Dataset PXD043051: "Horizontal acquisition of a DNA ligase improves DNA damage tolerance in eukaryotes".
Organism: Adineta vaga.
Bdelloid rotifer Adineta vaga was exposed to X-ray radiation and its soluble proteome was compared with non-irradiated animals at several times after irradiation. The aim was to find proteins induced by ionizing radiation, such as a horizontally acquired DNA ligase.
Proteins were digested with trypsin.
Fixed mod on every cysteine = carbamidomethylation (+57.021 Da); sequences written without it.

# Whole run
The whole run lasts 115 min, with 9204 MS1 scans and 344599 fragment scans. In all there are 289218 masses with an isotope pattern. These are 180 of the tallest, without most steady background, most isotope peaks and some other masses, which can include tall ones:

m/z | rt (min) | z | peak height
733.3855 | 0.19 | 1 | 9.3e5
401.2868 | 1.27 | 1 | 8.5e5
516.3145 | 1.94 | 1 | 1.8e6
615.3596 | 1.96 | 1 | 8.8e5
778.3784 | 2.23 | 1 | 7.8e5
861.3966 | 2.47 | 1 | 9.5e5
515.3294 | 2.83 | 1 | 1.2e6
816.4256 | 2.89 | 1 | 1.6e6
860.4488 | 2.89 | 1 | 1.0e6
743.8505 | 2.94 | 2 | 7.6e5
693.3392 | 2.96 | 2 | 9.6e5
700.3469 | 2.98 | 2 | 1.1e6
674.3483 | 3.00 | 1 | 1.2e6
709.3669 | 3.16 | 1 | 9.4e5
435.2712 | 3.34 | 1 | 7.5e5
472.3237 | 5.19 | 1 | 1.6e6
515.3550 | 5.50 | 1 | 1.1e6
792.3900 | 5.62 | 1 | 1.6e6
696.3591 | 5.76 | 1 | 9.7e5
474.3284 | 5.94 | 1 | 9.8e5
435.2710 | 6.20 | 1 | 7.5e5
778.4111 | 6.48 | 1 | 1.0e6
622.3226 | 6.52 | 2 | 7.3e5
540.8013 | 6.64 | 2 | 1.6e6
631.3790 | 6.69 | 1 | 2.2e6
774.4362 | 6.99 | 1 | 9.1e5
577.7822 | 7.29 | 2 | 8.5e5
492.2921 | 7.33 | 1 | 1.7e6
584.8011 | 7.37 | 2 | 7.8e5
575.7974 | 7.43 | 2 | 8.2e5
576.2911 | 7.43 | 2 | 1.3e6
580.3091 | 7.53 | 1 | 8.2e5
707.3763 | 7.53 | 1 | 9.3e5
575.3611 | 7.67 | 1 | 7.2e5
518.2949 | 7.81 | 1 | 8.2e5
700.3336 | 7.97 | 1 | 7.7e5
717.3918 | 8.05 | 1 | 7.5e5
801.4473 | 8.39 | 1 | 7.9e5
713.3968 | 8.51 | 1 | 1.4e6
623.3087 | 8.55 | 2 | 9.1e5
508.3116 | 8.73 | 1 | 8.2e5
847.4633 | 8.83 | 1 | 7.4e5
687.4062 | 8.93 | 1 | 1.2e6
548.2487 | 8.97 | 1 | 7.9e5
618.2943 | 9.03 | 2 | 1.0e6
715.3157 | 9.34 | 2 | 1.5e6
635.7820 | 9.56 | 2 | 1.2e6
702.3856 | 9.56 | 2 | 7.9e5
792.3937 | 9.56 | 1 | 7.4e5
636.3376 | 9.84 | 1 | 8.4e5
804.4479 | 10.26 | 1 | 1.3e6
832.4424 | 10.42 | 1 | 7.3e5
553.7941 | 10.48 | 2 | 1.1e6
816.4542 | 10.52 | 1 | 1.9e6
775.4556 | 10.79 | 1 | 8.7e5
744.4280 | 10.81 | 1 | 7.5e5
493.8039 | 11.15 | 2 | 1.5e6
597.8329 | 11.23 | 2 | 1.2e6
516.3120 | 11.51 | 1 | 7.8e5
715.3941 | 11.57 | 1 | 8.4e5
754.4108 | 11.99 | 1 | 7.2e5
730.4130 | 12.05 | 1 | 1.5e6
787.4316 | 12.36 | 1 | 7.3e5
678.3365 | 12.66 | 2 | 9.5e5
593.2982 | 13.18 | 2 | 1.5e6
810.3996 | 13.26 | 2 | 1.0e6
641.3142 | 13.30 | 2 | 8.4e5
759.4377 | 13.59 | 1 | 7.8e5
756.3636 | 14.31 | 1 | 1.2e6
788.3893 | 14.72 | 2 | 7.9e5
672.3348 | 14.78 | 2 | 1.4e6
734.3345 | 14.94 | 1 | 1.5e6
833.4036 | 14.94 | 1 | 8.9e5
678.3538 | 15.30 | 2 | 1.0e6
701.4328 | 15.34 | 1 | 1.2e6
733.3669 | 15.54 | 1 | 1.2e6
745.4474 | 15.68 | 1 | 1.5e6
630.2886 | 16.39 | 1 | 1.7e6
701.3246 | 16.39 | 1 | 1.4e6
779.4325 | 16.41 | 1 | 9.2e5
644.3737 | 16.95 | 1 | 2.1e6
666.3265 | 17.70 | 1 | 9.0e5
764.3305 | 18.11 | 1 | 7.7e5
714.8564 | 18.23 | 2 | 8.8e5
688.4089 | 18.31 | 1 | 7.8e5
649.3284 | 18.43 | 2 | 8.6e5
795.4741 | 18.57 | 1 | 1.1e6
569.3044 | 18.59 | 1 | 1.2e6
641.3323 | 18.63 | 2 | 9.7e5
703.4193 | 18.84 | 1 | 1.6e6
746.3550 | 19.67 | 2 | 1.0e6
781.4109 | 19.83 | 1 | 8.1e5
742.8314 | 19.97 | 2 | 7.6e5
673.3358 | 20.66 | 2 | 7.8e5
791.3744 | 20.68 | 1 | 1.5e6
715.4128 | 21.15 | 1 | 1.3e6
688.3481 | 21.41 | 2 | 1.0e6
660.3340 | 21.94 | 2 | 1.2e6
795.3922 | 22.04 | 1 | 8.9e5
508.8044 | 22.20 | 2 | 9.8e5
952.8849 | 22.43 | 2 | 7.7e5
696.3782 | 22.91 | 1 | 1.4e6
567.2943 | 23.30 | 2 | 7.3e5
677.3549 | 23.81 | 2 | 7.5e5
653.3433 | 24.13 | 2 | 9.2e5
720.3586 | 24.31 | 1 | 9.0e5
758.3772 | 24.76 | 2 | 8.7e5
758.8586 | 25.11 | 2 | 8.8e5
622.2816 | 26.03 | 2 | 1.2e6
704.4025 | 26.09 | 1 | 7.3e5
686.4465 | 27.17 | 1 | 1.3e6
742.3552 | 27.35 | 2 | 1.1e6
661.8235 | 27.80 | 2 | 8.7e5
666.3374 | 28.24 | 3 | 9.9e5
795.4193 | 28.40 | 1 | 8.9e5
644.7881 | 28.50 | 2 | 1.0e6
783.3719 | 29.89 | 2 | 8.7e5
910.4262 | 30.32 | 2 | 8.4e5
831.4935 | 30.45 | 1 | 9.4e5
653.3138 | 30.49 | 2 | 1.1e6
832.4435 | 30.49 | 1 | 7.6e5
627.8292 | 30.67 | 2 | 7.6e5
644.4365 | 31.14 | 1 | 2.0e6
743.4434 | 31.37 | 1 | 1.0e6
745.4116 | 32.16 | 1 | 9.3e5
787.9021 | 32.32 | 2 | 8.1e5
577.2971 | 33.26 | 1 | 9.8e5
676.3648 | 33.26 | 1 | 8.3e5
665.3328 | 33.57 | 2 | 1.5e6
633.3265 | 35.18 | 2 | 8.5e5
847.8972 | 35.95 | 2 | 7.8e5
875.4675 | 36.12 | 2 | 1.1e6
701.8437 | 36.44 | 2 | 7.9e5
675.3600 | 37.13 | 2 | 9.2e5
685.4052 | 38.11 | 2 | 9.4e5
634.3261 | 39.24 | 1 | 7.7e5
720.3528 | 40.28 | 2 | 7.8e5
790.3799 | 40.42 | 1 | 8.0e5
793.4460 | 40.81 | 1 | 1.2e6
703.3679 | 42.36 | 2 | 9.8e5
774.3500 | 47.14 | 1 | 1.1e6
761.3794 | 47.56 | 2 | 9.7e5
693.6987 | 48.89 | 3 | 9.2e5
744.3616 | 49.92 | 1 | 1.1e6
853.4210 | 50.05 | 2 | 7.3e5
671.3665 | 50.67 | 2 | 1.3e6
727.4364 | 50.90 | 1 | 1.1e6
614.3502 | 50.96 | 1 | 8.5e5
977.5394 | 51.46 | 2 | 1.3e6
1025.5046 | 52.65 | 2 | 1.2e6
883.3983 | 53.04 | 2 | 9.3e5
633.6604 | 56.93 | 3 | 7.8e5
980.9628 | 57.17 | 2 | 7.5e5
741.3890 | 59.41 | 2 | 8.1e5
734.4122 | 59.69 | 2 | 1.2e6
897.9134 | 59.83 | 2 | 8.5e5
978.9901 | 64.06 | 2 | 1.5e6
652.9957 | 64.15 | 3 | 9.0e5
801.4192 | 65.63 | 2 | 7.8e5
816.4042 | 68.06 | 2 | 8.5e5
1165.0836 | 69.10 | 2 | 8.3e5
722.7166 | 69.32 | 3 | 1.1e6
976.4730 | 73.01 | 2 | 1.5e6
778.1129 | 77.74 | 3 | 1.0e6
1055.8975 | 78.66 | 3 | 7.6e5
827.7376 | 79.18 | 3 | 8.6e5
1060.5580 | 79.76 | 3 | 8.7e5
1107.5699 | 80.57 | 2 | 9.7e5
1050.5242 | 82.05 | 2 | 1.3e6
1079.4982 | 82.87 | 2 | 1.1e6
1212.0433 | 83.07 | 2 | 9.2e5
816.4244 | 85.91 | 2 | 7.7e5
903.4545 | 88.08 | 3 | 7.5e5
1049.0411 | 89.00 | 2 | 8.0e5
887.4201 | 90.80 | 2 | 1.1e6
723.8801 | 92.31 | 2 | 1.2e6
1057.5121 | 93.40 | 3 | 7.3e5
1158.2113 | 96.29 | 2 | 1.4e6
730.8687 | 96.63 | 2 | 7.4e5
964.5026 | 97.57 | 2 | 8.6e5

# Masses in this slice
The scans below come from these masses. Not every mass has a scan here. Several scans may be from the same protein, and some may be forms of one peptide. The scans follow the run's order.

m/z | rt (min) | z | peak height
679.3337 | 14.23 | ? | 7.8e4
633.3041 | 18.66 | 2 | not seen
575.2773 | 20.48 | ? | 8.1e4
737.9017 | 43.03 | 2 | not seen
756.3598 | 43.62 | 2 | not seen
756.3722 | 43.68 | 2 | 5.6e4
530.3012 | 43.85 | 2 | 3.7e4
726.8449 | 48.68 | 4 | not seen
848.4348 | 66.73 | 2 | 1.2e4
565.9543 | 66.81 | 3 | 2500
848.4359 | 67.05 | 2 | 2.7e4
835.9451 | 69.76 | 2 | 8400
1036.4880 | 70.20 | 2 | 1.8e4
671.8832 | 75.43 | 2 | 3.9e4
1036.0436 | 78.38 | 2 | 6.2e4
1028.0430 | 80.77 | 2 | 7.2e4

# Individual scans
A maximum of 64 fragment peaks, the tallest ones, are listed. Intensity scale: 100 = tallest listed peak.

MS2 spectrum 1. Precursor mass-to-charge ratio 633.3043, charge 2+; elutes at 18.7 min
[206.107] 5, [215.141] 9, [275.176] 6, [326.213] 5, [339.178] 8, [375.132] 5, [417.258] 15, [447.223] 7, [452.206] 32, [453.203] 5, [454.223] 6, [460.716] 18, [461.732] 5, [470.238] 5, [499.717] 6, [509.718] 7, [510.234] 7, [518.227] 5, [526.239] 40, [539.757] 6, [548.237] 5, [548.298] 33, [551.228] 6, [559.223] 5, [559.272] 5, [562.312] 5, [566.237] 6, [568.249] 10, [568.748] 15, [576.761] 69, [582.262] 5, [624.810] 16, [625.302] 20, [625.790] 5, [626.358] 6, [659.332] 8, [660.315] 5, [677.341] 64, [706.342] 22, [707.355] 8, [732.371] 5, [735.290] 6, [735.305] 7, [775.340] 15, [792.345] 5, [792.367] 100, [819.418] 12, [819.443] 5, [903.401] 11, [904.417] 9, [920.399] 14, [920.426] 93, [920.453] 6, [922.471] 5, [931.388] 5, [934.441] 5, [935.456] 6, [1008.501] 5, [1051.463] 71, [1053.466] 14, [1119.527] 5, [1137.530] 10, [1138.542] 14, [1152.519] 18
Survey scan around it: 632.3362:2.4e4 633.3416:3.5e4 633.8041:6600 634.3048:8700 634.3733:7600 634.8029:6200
Leading candidate: LTMQDEMNKR (confident)
Source protein: Dynein heavy chain tail domain-containing protein (EDS130_LOCUS13302, A0A814ELM6, Adineta ricciae)
What each peak is: b2 215.141 | y5 2+ 339.178 | internal-MQD 375.132 | y3 417.258 | y7-NH3 2+ 452.206 | y7 2+ 460.716 | y8 2+ 526.239 | y4 548.298 | y9-NH3 2+ 568.249 | y9 2+ 576.761 | y5-H2O 659.332 | y5-NH3 660.315 | y5 677.341 | y6-NH3 775.340 | y6 792.367 | y7-NH3 903.401 | y7 920.426 | y8 1051.463 | y9 1152.519

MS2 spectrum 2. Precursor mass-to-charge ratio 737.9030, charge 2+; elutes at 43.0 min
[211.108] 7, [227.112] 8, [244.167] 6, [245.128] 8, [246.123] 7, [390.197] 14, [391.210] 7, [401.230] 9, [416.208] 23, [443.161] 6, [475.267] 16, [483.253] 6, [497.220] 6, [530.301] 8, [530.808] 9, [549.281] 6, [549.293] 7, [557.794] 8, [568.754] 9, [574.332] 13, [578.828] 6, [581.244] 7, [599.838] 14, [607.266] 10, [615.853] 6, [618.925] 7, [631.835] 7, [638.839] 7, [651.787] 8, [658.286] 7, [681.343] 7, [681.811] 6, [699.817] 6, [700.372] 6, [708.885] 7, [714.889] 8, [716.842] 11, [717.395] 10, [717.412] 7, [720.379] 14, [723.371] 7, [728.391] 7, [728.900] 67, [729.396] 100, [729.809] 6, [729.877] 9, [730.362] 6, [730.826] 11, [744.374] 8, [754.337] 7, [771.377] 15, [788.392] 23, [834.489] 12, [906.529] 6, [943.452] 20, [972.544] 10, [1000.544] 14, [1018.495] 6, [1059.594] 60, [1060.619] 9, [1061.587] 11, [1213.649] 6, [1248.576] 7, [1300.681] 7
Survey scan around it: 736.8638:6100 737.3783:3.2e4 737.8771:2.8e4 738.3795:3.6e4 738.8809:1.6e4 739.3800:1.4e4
Leading candidate: QMRPGAFLVNVSR (confident)
Source protein: C-terminal-binding protein 2 (EDS130_LOCUS328, A0A813ML21, Adineta ricciae)
What each peak is: y2-NH3 245.128 | b3 416.208 | y4 475.267 | y10 2+ 530.301 | y10 2+ iso1 530.808 | b10-NH3 2+ 549.281 | b10 2+ 557.794 | y5 574.332 | y11-NH3 2+ 599.838 | p-H2O 2+ 728.900 | p-NH3 2+ 729.396 | b7 788.392 | y7 834.489 | a9 972.544 | b9 1000.544 | y10 1059.594 | b11 1213.649 | b12 1300.681

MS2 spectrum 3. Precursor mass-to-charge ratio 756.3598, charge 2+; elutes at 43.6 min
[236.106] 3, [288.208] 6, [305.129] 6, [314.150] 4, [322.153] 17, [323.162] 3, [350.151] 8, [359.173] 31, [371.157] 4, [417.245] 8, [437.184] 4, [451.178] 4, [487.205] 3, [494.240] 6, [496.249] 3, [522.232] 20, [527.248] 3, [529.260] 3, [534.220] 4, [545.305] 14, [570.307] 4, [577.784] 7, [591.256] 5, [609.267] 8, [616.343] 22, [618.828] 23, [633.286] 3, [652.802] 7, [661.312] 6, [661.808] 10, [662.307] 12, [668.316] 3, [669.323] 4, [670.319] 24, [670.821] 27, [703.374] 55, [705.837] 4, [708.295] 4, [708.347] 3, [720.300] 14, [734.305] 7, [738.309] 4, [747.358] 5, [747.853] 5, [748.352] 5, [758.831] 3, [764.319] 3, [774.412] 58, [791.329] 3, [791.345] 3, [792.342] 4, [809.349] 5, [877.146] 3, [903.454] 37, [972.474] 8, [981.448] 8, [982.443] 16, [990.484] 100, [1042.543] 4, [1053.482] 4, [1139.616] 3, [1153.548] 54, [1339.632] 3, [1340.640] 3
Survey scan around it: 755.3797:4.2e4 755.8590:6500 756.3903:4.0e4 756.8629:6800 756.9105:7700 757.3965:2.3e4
Leading candidate: TAWYSEASAQEIR (confident)
Source protein: C-terminal-binding protein 2 (EDS130_LOCUS328, A0A813ML21, Adineta ricciae)
What each peak is: internal-WY-CO 322.153 | internal-WY 350.151 | b3 359.173 | y3 417.245 | internal-WYS 437.184 | a4 494.240 | b4 522.232 | y4 545.305 | b5-H2O 591.256 | b5 609.267 | y5 616.343 | y11-H2O 2+ 661.312 | y11-NH3 2+ 661.808 | y11-NH3 2+ iso1 662.307 | y11 2+ 670.319 | y11 2+ iso1 670.821 | y6 703.374 | y12 2+ 705.837 | b6-H2O 720.300 | b6 738.309 | p-H2O 2+ 747.358 | p-NH3 2+ 747.853 | p-NH3 2+ iso1 748.352 | y7 774.412 | b7-H2O 791.329 | b7 809.349 | y8 903.454 | y9-H2O 972.474 | y9 990.484 | y10 1153.548 | y11 1339.632 | y11 iso1 1340.640

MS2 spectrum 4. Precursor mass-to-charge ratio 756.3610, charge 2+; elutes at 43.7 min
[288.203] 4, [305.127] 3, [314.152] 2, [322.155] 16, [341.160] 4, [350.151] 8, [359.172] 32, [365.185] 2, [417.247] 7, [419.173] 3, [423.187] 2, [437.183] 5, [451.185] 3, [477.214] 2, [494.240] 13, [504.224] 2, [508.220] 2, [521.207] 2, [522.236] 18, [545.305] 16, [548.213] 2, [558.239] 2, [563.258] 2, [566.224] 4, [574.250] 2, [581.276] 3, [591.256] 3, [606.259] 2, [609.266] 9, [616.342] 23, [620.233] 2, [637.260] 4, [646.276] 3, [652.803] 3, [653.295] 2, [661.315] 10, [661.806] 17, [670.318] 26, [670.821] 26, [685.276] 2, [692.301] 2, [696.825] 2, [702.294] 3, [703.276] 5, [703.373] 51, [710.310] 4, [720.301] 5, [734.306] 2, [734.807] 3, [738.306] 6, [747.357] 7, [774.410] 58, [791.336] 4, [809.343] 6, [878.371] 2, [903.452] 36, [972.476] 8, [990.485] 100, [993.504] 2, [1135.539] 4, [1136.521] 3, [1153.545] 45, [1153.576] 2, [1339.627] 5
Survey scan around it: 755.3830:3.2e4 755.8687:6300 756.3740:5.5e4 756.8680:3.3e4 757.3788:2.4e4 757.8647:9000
The same precursor as scan 3 and at about the same time. The peaks in common include that scan's y5, y6, y7, y8, y9, y10, y11 and y11 2+.
Leading candidate: TAWYSEASAQEIR (confident)
Source protein: C-terminal-binding protein 2 (EDS130_LOCUS328, A0A813ML21, Adineta ricciae)
What each peak is: y2 288.203 | internal-WY-CO 322.155 | b3-H2O 341.160 | internal-WY 350.151 | b3 359.172 | y3 417.247 | internal-WYS-H2O 419.173 | internal-WYS 437.183 | internal-YSEA 451.185 | a4 494.240 | b4-H2O 504.224 | internal-AWYS 508.220 | b4 522.236 | y4 545.305 | internal-WYSE 566.224 | b5-H2O 591.256 | b5 609.266 | y5 616.342 | y11-H2O 2+ 661.315 | y11-NH3 2+ 661.806 | y11 2+ 670.318 | y11 2+ iso1 670.821 | y12-H2O 2+ 696.825 | y6 703.373 | a6 710.310 | b6-H2O 720.301 | b6 738.306 | p-H2O 2+ 747.357 | y7 774.410 | b7-H2O 791.336 | b7 809.343 | b8-H2O 878.371 | y8 903.452 | y9-H2O 972.476 | y9 990.485 | y10-H2O 1135.539 | y10-NH3 1136.521 | y10 1153.545 | y11 1339.627

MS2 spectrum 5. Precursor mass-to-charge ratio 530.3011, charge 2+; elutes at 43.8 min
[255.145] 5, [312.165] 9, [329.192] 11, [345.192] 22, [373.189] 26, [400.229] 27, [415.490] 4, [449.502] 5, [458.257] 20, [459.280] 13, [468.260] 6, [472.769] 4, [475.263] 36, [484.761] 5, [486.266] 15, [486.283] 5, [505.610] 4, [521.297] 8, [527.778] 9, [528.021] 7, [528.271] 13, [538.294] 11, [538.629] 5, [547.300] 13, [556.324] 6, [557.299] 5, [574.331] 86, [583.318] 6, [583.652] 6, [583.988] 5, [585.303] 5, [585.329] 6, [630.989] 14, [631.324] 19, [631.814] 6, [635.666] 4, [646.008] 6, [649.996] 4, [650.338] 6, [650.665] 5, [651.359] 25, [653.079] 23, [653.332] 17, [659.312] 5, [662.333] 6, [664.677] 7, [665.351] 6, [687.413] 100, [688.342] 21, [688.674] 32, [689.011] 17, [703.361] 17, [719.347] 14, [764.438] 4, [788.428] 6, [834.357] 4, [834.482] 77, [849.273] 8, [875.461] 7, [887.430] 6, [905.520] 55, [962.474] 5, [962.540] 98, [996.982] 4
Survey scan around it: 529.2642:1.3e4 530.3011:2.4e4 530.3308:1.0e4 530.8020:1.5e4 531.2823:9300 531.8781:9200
Relative to scan 2, this peptide measures about 415.20 Da lighter. Recurring here: scan 2's y4, y5 and y7. Moved by the same mass: that scan's b7 to 373.189 (b4 here).
Leading candidate: PGAFLVNVSR (confident)
Source protein: C-terminal-binding protein 2 (EDS130_LOCUS328, A0A813ML21, Adineta ricciae)
What each peak is: a4 345.192 | b4 373.189 | b5-H2O 468.260 | y9-H2O 2+ 472.769 | y4 475.263 | b5 486.266 | p-H2O 2+ 521.297 | y5-H2O 556.324 | y5-NH3 557.299 | y5 574.331 | y6 687.413 | y7 834.482 | y8 905.520 | y9 962.540

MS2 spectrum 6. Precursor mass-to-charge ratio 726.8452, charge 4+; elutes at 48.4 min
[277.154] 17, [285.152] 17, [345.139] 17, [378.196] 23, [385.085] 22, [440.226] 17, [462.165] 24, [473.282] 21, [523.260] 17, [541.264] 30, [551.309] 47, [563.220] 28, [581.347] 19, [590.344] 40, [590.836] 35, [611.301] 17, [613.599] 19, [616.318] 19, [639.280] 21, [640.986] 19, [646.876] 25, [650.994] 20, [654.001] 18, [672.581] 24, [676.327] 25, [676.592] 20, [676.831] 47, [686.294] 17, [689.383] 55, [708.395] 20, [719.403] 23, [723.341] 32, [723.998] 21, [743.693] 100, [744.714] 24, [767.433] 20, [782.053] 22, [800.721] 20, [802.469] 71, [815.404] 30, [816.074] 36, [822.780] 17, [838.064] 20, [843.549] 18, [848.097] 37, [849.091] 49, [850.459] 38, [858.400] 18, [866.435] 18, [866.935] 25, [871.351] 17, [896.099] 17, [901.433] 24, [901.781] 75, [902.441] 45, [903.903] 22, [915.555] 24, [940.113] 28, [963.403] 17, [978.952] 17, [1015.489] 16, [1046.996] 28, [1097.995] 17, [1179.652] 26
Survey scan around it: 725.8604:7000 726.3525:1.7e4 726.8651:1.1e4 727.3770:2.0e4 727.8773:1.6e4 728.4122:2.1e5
Leading candidate: SDCVTLHCSLNEHNHHLINDFTIK (possible)
Source protein: C-terminal-binding protein 2 (EDS130_LOCUS328, A0A813ML21, Adineta ricciae), if the peptide is right
What each peak is: b4 462.165 | y8-H2O 2+ 473.282 | b5 563.220 | y22 4+ 676.327 | b18 3+ 723.341 | y18 3+ 743.693 | y21 3+ 848.097 | y7 850.459 | y14 2+ 866.435 | y14 2+ iso1 866.935 | y22 3+ 901.433

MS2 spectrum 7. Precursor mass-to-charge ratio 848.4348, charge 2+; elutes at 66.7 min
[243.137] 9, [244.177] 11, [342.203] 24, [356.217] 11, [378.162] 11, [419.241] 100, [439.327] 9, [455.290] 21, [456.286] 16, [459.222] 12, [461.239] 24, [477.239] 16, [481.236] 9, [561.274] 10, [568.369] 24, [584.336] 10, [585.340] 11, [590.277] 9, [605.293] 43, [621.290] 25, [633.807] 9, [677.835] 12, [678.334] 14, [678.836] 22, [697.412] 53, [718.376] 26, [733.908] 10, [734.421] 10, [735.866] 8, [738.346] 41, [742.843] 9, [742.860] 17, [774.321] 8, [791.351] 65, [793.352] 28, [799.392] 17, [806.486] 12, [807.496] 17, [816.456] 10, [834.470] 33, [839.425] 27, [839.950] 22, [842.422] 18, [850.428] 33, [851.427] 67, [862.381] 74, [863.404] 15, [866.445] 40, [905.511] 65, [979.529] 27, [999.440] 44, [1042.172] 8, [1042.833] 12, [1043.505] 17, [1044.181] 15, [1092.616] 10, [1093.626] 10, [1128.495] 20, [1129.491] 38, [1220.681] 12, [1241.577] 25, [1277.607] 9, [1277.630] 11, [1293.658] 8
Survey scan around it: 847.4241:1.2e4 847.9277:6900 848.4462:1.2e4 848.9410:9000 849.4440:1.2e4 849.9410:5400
Leading candidate: VLELIEHAPCDPFR (confident)
Source protein: Dynein heavy chain tail domain-containing protein (EDS130_LOCUS13302, A0A814ELM6, Adineta ricciae)
What each peak is: b3 342.203 | internal-LEL 356.217 | y3 419.241 | b4 455.290 | b5 568.369 | y10 2+ 621.290 | y11 2+ 677.835 | y11 2+ iso1 678.334 | b12-H2O 2+ 678.836 | b6 697.412 | y6-NH3 774.321 | y6 791.351 | b7-H2O 816.456 | b7 834.470 | p-H2O 2+ 839.425 | y7 862.381 | b8 905.511 | y8 999.440 | y9 1128.495 | y10 1241.577 | b11 1277.630
Further peaks fit a co-eluting peptide: ETFVQIIKPSMEFK, charge 2, m/z 848.96; its peaks: b5 605.293 | b6 718.376 | y6 738.346 | y7 866.445 | y8 979.529 | y9 1092.616

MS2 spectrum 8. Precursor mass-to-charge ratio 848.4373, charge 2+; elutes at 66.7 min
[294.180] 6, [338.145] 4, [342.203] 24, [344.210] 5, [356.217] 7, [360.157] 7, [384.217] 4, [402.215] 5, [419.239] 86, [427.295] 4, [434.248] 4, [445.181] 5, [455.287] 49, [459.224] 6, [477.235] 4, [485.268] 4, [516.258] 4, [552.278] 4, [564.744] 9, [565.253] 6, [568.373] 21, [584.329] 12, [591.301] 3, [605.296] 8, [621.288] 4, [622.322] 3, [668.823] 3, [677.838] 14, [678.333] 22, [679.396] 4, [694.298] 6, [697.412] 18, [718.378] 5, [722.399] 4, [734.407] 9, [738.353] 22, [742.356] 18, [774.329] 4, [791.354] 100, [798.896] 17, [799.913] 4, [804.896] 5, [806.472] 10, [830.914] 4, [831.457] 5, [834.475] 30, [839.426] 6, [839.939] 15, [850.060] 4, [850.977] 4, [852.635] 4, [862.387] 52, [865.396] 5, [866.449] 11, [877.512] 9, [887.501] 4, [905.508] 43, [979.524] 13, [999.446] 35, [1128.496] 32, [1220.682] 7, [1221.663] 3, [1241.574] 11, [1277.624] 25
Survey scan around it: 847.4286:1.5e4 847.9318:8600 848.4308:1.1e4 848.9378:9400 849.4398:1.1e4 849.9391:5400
The same precursor as scan 7 and at about the same time. The peaks in common include scan 7's y3, y6, y7, y8, y9, y10, y10 2+ and y11 2+.
Leading candidate: VLELIEHAPCDPFR (confident)
Source protein: Dynein heavy chain tail domain-containing protein (EDS130_LOCUS13302, A0A814ELM6, Adineta ricciae)
What each peak is: internal-EHA 338.145 | b3 342.203 | internal-LEL 356.217 | internal-DPF 360.157 | y3-NH3 402.215 | y3 419.239 | a4 427.295 | b4 455.287 | y4-H2O 516.258 | y9 2+ 564.744 | b5 568.373 | y10 2+ 621.288 | y11-H2O 2+ 668.823 | y11 2+ 677.838 | y11 2+ iso1 678.333 | b6-H2O 679.396 | y5 694.298 | b6 697.412 | y12 2+ 742.356 | y6-NH3 774.329 | y6 791.354 | y13 2+ 798.896 | a7 806.472 | b7 834.475 | p-H2O 2+ 839.426 | y7 862.387 | a8 877.512 | b8-H2O 887.501 | b8 905.508 | y8 999.446 | y9 1128.496 | y10 1241.574 | b11 1277.624
Further peaks fit a co-eluting peptide: ETFVQIIKPSMEFK, charge 2, m/z 848.96; its peaks: y2 294.180 | b4 477.235 | b5 605.296 | b6 718.378 | y6 738.353 | b7 831.457 | y7 866.449 | y8 979.524

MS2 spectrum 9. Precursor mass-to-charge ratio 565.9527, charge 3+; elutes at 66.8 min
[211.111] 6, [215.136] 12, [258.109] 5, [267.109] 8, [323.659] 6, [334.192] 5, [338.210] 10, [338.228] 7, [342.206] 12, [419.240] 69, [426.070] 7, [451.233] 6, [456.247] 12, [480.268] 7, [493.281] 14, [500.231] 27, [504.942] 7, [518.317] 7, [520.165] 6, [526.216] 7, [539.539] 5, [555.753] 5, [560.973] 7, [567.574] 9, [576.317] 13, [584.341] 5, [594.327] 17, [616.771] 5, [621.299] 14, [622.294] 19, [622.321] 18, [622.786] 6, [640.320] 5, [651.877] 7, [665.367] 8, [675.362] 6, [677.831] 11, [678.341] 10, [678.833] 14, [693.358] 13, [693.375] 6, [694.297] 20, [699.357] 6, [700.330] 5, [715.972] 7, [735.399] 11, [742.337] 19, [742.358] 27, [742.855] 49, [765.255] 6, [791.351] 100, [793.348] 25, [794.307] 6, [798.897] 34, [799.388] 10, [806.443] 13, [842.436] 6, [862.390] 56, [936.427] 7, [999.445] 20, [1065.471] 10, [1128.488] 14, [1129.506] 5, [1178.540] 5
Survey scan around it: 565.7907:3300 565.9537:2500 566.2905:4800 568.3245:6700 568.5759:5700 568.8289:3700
The same neutral mass as scan 7, in a different charge state and at about the same time. Shared peaks include scan 7's b3, y3, y6, y7, y8, y9, y10 2+ and y11 2+.
Leading candidate: VLELIEHAPCDPFR (confident)
Source protein: Dynein heavy chain tail domain-containing protein (EDS130_LOCUS13302, A0A814ELM6, Adineta ricciae)
What each peak is: internal-EH 267.109 | b3 342.206 | y3 419.240 | internal-IEHA 451.233 | internal-LIEH 493.281 | y8 2+ 500.231 | y10 2+ 621.299 | y11 2+ 677.831 | b12-H2O 2+ 678.833 | y5 694.297 | y12 2+ 742.358 | y6 791.351 | y13 2+ 798.897 | y7 862.390 | y8 999.445 | y9 1128.488

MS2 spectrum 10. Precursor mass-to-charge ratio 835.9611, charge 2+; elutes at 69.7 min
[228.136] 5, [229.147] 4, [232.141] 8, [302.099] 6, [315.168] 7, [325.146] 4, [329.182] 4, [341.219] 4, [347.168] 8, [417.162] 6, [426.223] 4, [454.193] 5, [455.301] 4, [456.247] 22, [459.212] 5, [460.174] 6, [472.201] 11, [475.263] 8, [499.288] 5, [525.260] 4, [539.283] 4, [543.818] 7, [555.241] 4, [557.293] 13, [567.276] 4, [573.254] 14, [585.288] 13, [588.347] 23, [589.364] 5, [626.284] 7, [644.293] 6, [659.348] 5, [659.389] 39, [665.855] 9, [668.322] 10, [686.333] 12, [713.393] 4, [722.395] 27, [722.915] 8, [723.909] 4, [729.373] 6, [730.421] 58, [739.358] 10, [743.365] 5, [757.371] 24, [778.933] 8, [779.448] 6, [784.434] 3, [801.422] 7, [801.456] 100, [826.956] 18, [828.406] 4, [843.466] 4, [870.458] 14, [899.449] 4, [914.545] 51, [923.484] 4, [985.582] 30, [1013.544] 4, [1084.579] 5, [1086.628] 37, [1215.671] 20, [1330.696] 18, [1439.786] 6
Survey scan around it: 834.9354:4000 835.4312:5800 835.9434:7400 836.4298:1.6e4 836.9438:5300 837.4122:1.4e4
Leading candidate: GGLIDETALAAALKDGR (confident)
Source protein: C-terminal-binding protein 2 (EDS130_LOCUS328, A0A813ML21, Adineta ricciae)
What each peak is: b3 228.136 | y2 232.141 | b4 341.219 | y3 347.168 | internal-DETA 417.162 | b5 456.247 | internal-IDET 459.212 | y4 475.263 | y11 2+ 543.818 | a6 557.293 | b6-H2O 567.276 | b6 585.288 | y5 588.347 | y6 659.389 | y13 2+ 665.855 | b7-H2O 668.322 | b7 686.333 | y7-NH3 713.393 | y14 2+ 722.395 | y7 730.421 | b8-H2O 739.358 | b8 757.371 | y15 2+ 778.933 | y8-NH3 784.434 | y8 801.456 | p-H2O 2+ 826.956 | b9 870.458 | y9 914.545 | b10-H2O 923.484 | y10 985.582 | y11 1086.628 | y12 1215.671 | y13 1330.696 | b15 1439.786

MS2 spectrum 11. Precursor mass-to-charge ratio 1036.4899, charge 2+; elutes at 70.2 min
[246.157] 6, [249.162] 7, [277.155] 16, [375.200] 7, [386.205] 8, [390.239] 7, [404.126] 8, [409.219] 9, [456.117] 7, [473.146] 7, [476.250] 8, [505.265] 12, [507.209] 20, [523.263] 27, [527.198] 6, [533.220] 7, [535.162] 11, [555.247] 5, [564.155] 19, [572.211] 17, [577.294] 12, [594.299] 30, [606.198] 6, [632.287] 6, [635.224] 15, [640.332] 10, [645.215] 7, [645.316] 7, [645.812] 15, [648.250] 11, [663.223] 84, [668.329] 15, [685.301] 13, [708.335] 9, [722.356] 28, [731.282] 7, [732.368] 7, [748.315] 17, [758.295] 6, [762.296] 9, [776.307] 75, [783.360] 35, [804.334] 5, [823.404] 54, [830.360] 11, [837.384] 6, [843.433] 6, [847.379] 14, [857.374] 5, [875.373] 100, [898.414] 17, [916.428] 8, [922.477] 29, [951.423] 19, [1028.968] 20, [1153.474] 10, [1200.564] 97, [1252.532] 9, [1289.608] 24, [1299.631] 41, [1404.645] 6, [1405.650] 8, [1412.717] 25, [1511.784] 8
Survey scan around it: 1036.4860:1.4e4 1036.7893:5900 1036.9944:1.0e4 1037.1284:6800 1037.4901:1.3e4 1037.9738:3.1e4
Leading candidate: YIIDYDPQLNEMTTEAR (confident)
Source protein: Dynein heavy chain tail domain-containing protein (EDS130_LOCUS13302, A0A814ELM6, Adineta ricciae)
What each peak is: y2 246.157 | a2 249.162 | b2 277.155 | y3 375.200 | b3 390.239 | y4 476.250 | b4 505.265 | y5 577.294 | a5 640.332 | y11 2+ 645.316 | b5 668.329 | y6 708.335 | b6 783.360 | y7 837.384 | y15 2+ 898.414 | y8 951.423 | y11 1289.608 | y12 1404.645 | y12 iso1 1405.650

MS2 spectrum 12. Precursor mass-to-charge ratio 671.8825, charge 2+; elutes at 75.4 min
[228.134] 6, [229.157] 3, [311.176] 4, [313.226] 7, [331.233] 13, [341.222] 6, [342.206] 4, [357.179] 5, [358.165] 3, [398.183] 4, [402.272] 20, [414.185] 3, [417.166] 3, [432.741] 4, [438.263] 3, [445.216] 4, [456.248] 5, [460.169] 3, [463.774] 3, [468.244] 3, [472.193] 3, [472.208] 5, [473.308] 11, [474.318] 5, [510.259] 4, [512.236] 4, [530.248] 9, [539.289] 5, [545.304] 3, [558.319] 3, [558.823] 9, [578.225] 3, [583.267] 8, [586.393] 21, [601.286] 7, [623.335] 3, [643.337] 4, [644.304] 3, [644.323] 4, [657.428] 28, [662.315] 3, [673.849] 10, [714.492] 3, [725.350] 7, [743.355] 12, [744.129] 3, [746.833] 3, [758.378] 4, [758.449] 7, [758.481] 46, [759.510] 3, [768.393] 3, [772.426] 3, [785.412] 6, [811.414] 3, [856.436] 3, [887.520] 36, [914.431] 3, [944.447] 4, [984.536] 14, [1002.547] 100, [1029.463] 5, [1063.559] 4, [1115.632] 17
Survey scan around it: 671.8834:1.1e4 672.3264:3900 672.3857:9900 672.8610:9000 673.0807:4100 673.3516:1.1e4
Compared with scan 10, this peptide measures about 328.16 Da lighter. The peaks in common include scan 10's b3, b4 and b5. Moved by the same mass: scan 10's y6 to 331.233 (y3 here), y7 to 402.272 (y4 here), y8 to 473.308 (y5 here), y9 to 586.393 (y6 here), y10 to 657.428 (y7 here).
Leading candidate: GGLIDETALAAALK (confident)
Source protein: C-terminal-binding protein 2 (EDS130_LOCUS328, A0A813ML21, Adineta ricciae)
What each peak is: b3 228.134 | y3-H2O 313.226 | y3 331.233 | b4 341.222 | y4 402.272 | b5 456.248 | y5 473.308 | y11 2+ 558.319 | y6 586.393 | y7 657.428 | y8 758.481 | y9 887.520 | y10-H2O 984.536 | y10 1002.547 | y11 1115.632

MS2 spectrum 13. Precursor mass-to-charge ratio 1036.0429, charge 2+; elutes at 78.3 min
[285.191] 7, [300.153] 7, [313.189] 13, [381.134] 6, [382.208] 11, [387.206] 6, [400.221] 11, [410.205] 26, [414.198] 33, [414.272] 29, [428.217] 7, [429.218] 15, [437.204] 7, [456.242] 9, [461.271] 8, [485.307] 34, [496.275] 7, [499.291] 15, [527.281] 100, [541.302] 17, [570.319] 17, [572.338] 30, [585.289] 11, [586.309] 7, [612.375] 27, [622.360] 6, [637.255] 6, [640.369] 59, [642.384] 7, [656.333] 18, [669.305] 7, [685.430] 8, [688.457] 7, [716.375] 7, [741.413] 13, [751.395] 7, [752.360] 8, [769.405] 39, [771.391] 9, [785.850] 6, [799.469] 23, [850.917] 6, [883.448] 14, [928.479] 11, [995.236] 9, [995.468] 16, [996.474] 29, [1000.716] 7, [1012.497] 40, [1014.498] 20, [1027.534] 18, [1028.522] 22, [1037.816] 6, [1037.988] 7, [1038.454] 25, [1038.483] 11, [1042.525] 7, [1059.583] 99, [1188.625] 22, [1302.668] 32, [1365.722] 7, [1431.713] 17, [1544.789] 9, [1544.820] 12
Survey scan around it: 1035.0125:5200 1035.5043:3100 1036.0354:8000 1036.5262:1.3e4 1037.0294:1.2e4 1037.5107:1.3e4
Leading candidate: no confident match

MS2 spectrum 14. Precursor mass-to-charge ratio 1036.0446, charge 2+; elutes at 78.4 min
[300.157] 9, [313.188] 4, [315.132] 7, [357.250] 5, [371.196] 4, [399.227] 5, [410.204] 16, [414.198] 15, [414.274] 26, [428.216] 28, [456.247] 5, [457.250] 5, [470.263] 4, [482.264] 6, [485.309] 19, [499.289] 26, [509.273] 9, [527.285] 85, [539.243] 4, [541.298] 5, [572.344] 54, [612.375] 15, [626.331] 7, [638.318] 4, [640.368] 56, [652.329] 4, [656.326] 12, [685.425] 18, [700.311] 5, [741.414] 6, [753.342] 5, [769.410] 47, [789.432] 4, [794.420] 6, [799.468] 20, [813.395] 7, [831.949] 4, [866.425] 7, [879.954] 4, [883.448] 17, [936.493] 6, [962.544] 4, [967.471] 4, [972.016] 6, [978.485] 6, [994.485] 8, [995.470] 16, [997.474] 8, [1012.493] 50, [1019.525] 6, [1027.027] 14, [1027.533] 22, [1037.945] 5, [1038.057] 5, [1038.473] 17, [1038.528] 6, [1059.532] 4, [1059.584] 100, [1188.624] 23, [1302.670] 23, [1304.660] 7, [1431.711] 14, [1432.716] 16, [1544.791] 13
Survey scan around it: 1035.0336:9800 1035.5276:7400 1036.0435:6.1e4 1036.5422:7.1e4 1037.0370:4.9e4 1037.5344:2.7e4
Leading candidate: unassigned

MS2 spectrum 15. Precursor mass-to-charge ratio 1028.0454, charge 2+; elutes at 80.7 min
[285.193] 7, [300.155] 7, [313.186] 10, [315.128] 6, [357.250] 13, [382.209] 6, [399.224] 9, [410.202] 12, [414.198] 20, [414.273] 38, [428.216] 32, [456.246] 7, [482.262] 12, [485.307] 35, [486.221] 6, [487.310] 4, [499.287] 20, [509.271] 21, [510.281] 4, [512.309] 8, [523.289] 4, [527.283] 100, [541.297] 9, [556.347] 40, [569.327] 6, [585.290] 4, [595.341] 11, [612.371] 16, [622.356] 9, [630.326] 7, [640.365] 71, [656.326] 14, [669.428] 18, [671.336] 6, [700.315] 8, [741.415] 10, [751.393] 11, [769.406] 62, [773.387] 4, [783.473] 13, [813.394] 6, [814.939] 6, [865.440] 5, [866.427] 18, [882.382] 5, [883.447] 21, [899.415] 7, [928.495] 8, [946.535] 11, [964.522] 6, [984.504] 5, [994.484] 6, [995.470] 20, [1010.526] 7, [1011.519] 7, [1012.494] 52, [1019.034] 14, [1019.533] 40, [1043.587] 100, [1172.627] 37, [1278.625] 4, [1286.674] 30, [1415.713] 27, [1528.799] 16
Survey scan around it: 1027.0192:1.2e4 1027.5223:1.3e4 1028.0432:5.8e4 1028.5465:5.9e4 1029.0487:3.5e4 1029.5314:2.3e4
Leading candidate: GAALDVLENEPYNLAAGPLK (confident)
Source protein: C-terminal-binding protein 2 (EDS130_LOCUS328, A0A813ML21, Adineta ricciae)
What each peak is: a4 285.193 | internal-ALD 300.155 | b4 313.186 | y3 357.250 | internal-ALDV 399.224 | b5-H2O 410.202 | y4 414.273 | b5 428.216 | internal-VLEN 456.246 | y5 485.307 | internal-LENE 486.221 | a6 499.287 | b6-H2O 509.271 | b6 527.283 | y6 556.347 | a7 612.371 | b7-H2O 622.356 | internal-PYNLAA 630.326 | b7 640.365 | y7 669.428 | a8 741.415 | b8-H2O 751.393 | b8 769.406 | y8 783.473 | b9-H2O 865.440 | b9-NH3 866.427 | b9 883.447 | y17 2+ 928.495 | y9 946.535 | a10 984.504 | b10-H2O 994.484 | b10-NH3 995.470 | b10 1012.494 | p-H2O 2+ 1019.034 | p-NH3 2+ 1019.533 | y10 1043.587 | y11 1172.627 | y12 1286.674 | y13 1415.713 | y14 1528.799

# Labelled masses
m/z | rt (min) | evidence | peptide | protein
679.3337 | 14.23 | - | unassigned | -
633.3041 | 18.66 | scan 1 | LTMQDEMNKR | Dynein heavy chain tail domain-containing protein (A0A814ELM6)
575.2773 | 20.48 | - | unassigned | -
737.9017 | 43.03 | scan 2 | QMRPGAFLVNVSR | C-terminal-binding protein 2 (A0A813ML21)
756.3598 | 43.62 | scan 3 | TAWYSEASAQEIR | C-terminal-binding protein 2 (A0A813ML21)
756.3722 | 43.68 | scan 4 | TAWYSEASAQEIR | C-terminal-binding protein 2 (A0A813ML21)
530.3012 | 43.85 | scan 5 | PGAFLVNVSR | C-terminal-binding protein 2 (A0A813ML21)
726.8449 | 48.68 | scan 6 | SDCVTLHCSLNEHNHHLINDFTIK (uncertain) | C-terminal-binding protein 2 (A0A813ML21), if the peptide is right
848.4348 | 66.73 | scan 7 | VLELIEHAPCDPFR | Dynein heavy chain tail domain-containing protein (A0A814ELM6)
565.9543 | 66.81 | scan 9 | VLELIEHAPCDPFR | Dynein heavy chain tail domain-containing protein (A0A814ELM6)
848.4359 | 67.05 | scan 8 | VLELIEHAPCDPFR | Dynein heavy chain tail domain-containing protein (A0A814ELM6)
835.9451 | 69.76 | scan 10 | GGLIDETALAAALKDGR | C-terminal-binding protein 2 (A0A813ML21)
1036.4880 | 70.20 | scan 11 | YIIDYDPQLNEMTTEAR | Dynein heavy chain tail domain-containing protein (A0A814ELM6)
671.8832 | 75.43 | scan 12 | GGLIDETALAAALK | C-terminal-binding protein 2 (A0A813ML21)
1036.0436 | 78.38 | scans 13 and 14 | unassigned | -
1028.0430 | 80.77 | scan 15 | GAALDVLENEPYNLAAGPLK | C-terminal-binding protein 2 (A0A813ML21)

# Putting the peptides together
- Scans 1, 7, 8, 9 and 11: 3 peptides of Dynein heavy chain tail domain-containing protein (EDS130_LOCUS13302, A0A814ELM6, Adineta ricciae). These scans cover residues 614-627, 683-692 and 818-834 of its 1085 residues.
- Scans 2, 3, 4, 5, 10, 12 and 15: 6 peptides of C-terminal-binding protein 2 (EDS130_LOCUS328, A0A813ML21, Adineta ricciae). These scans cover residues 266-295, 298-317 and 328-340 of its 467 residues. Scan 6 may belong here too.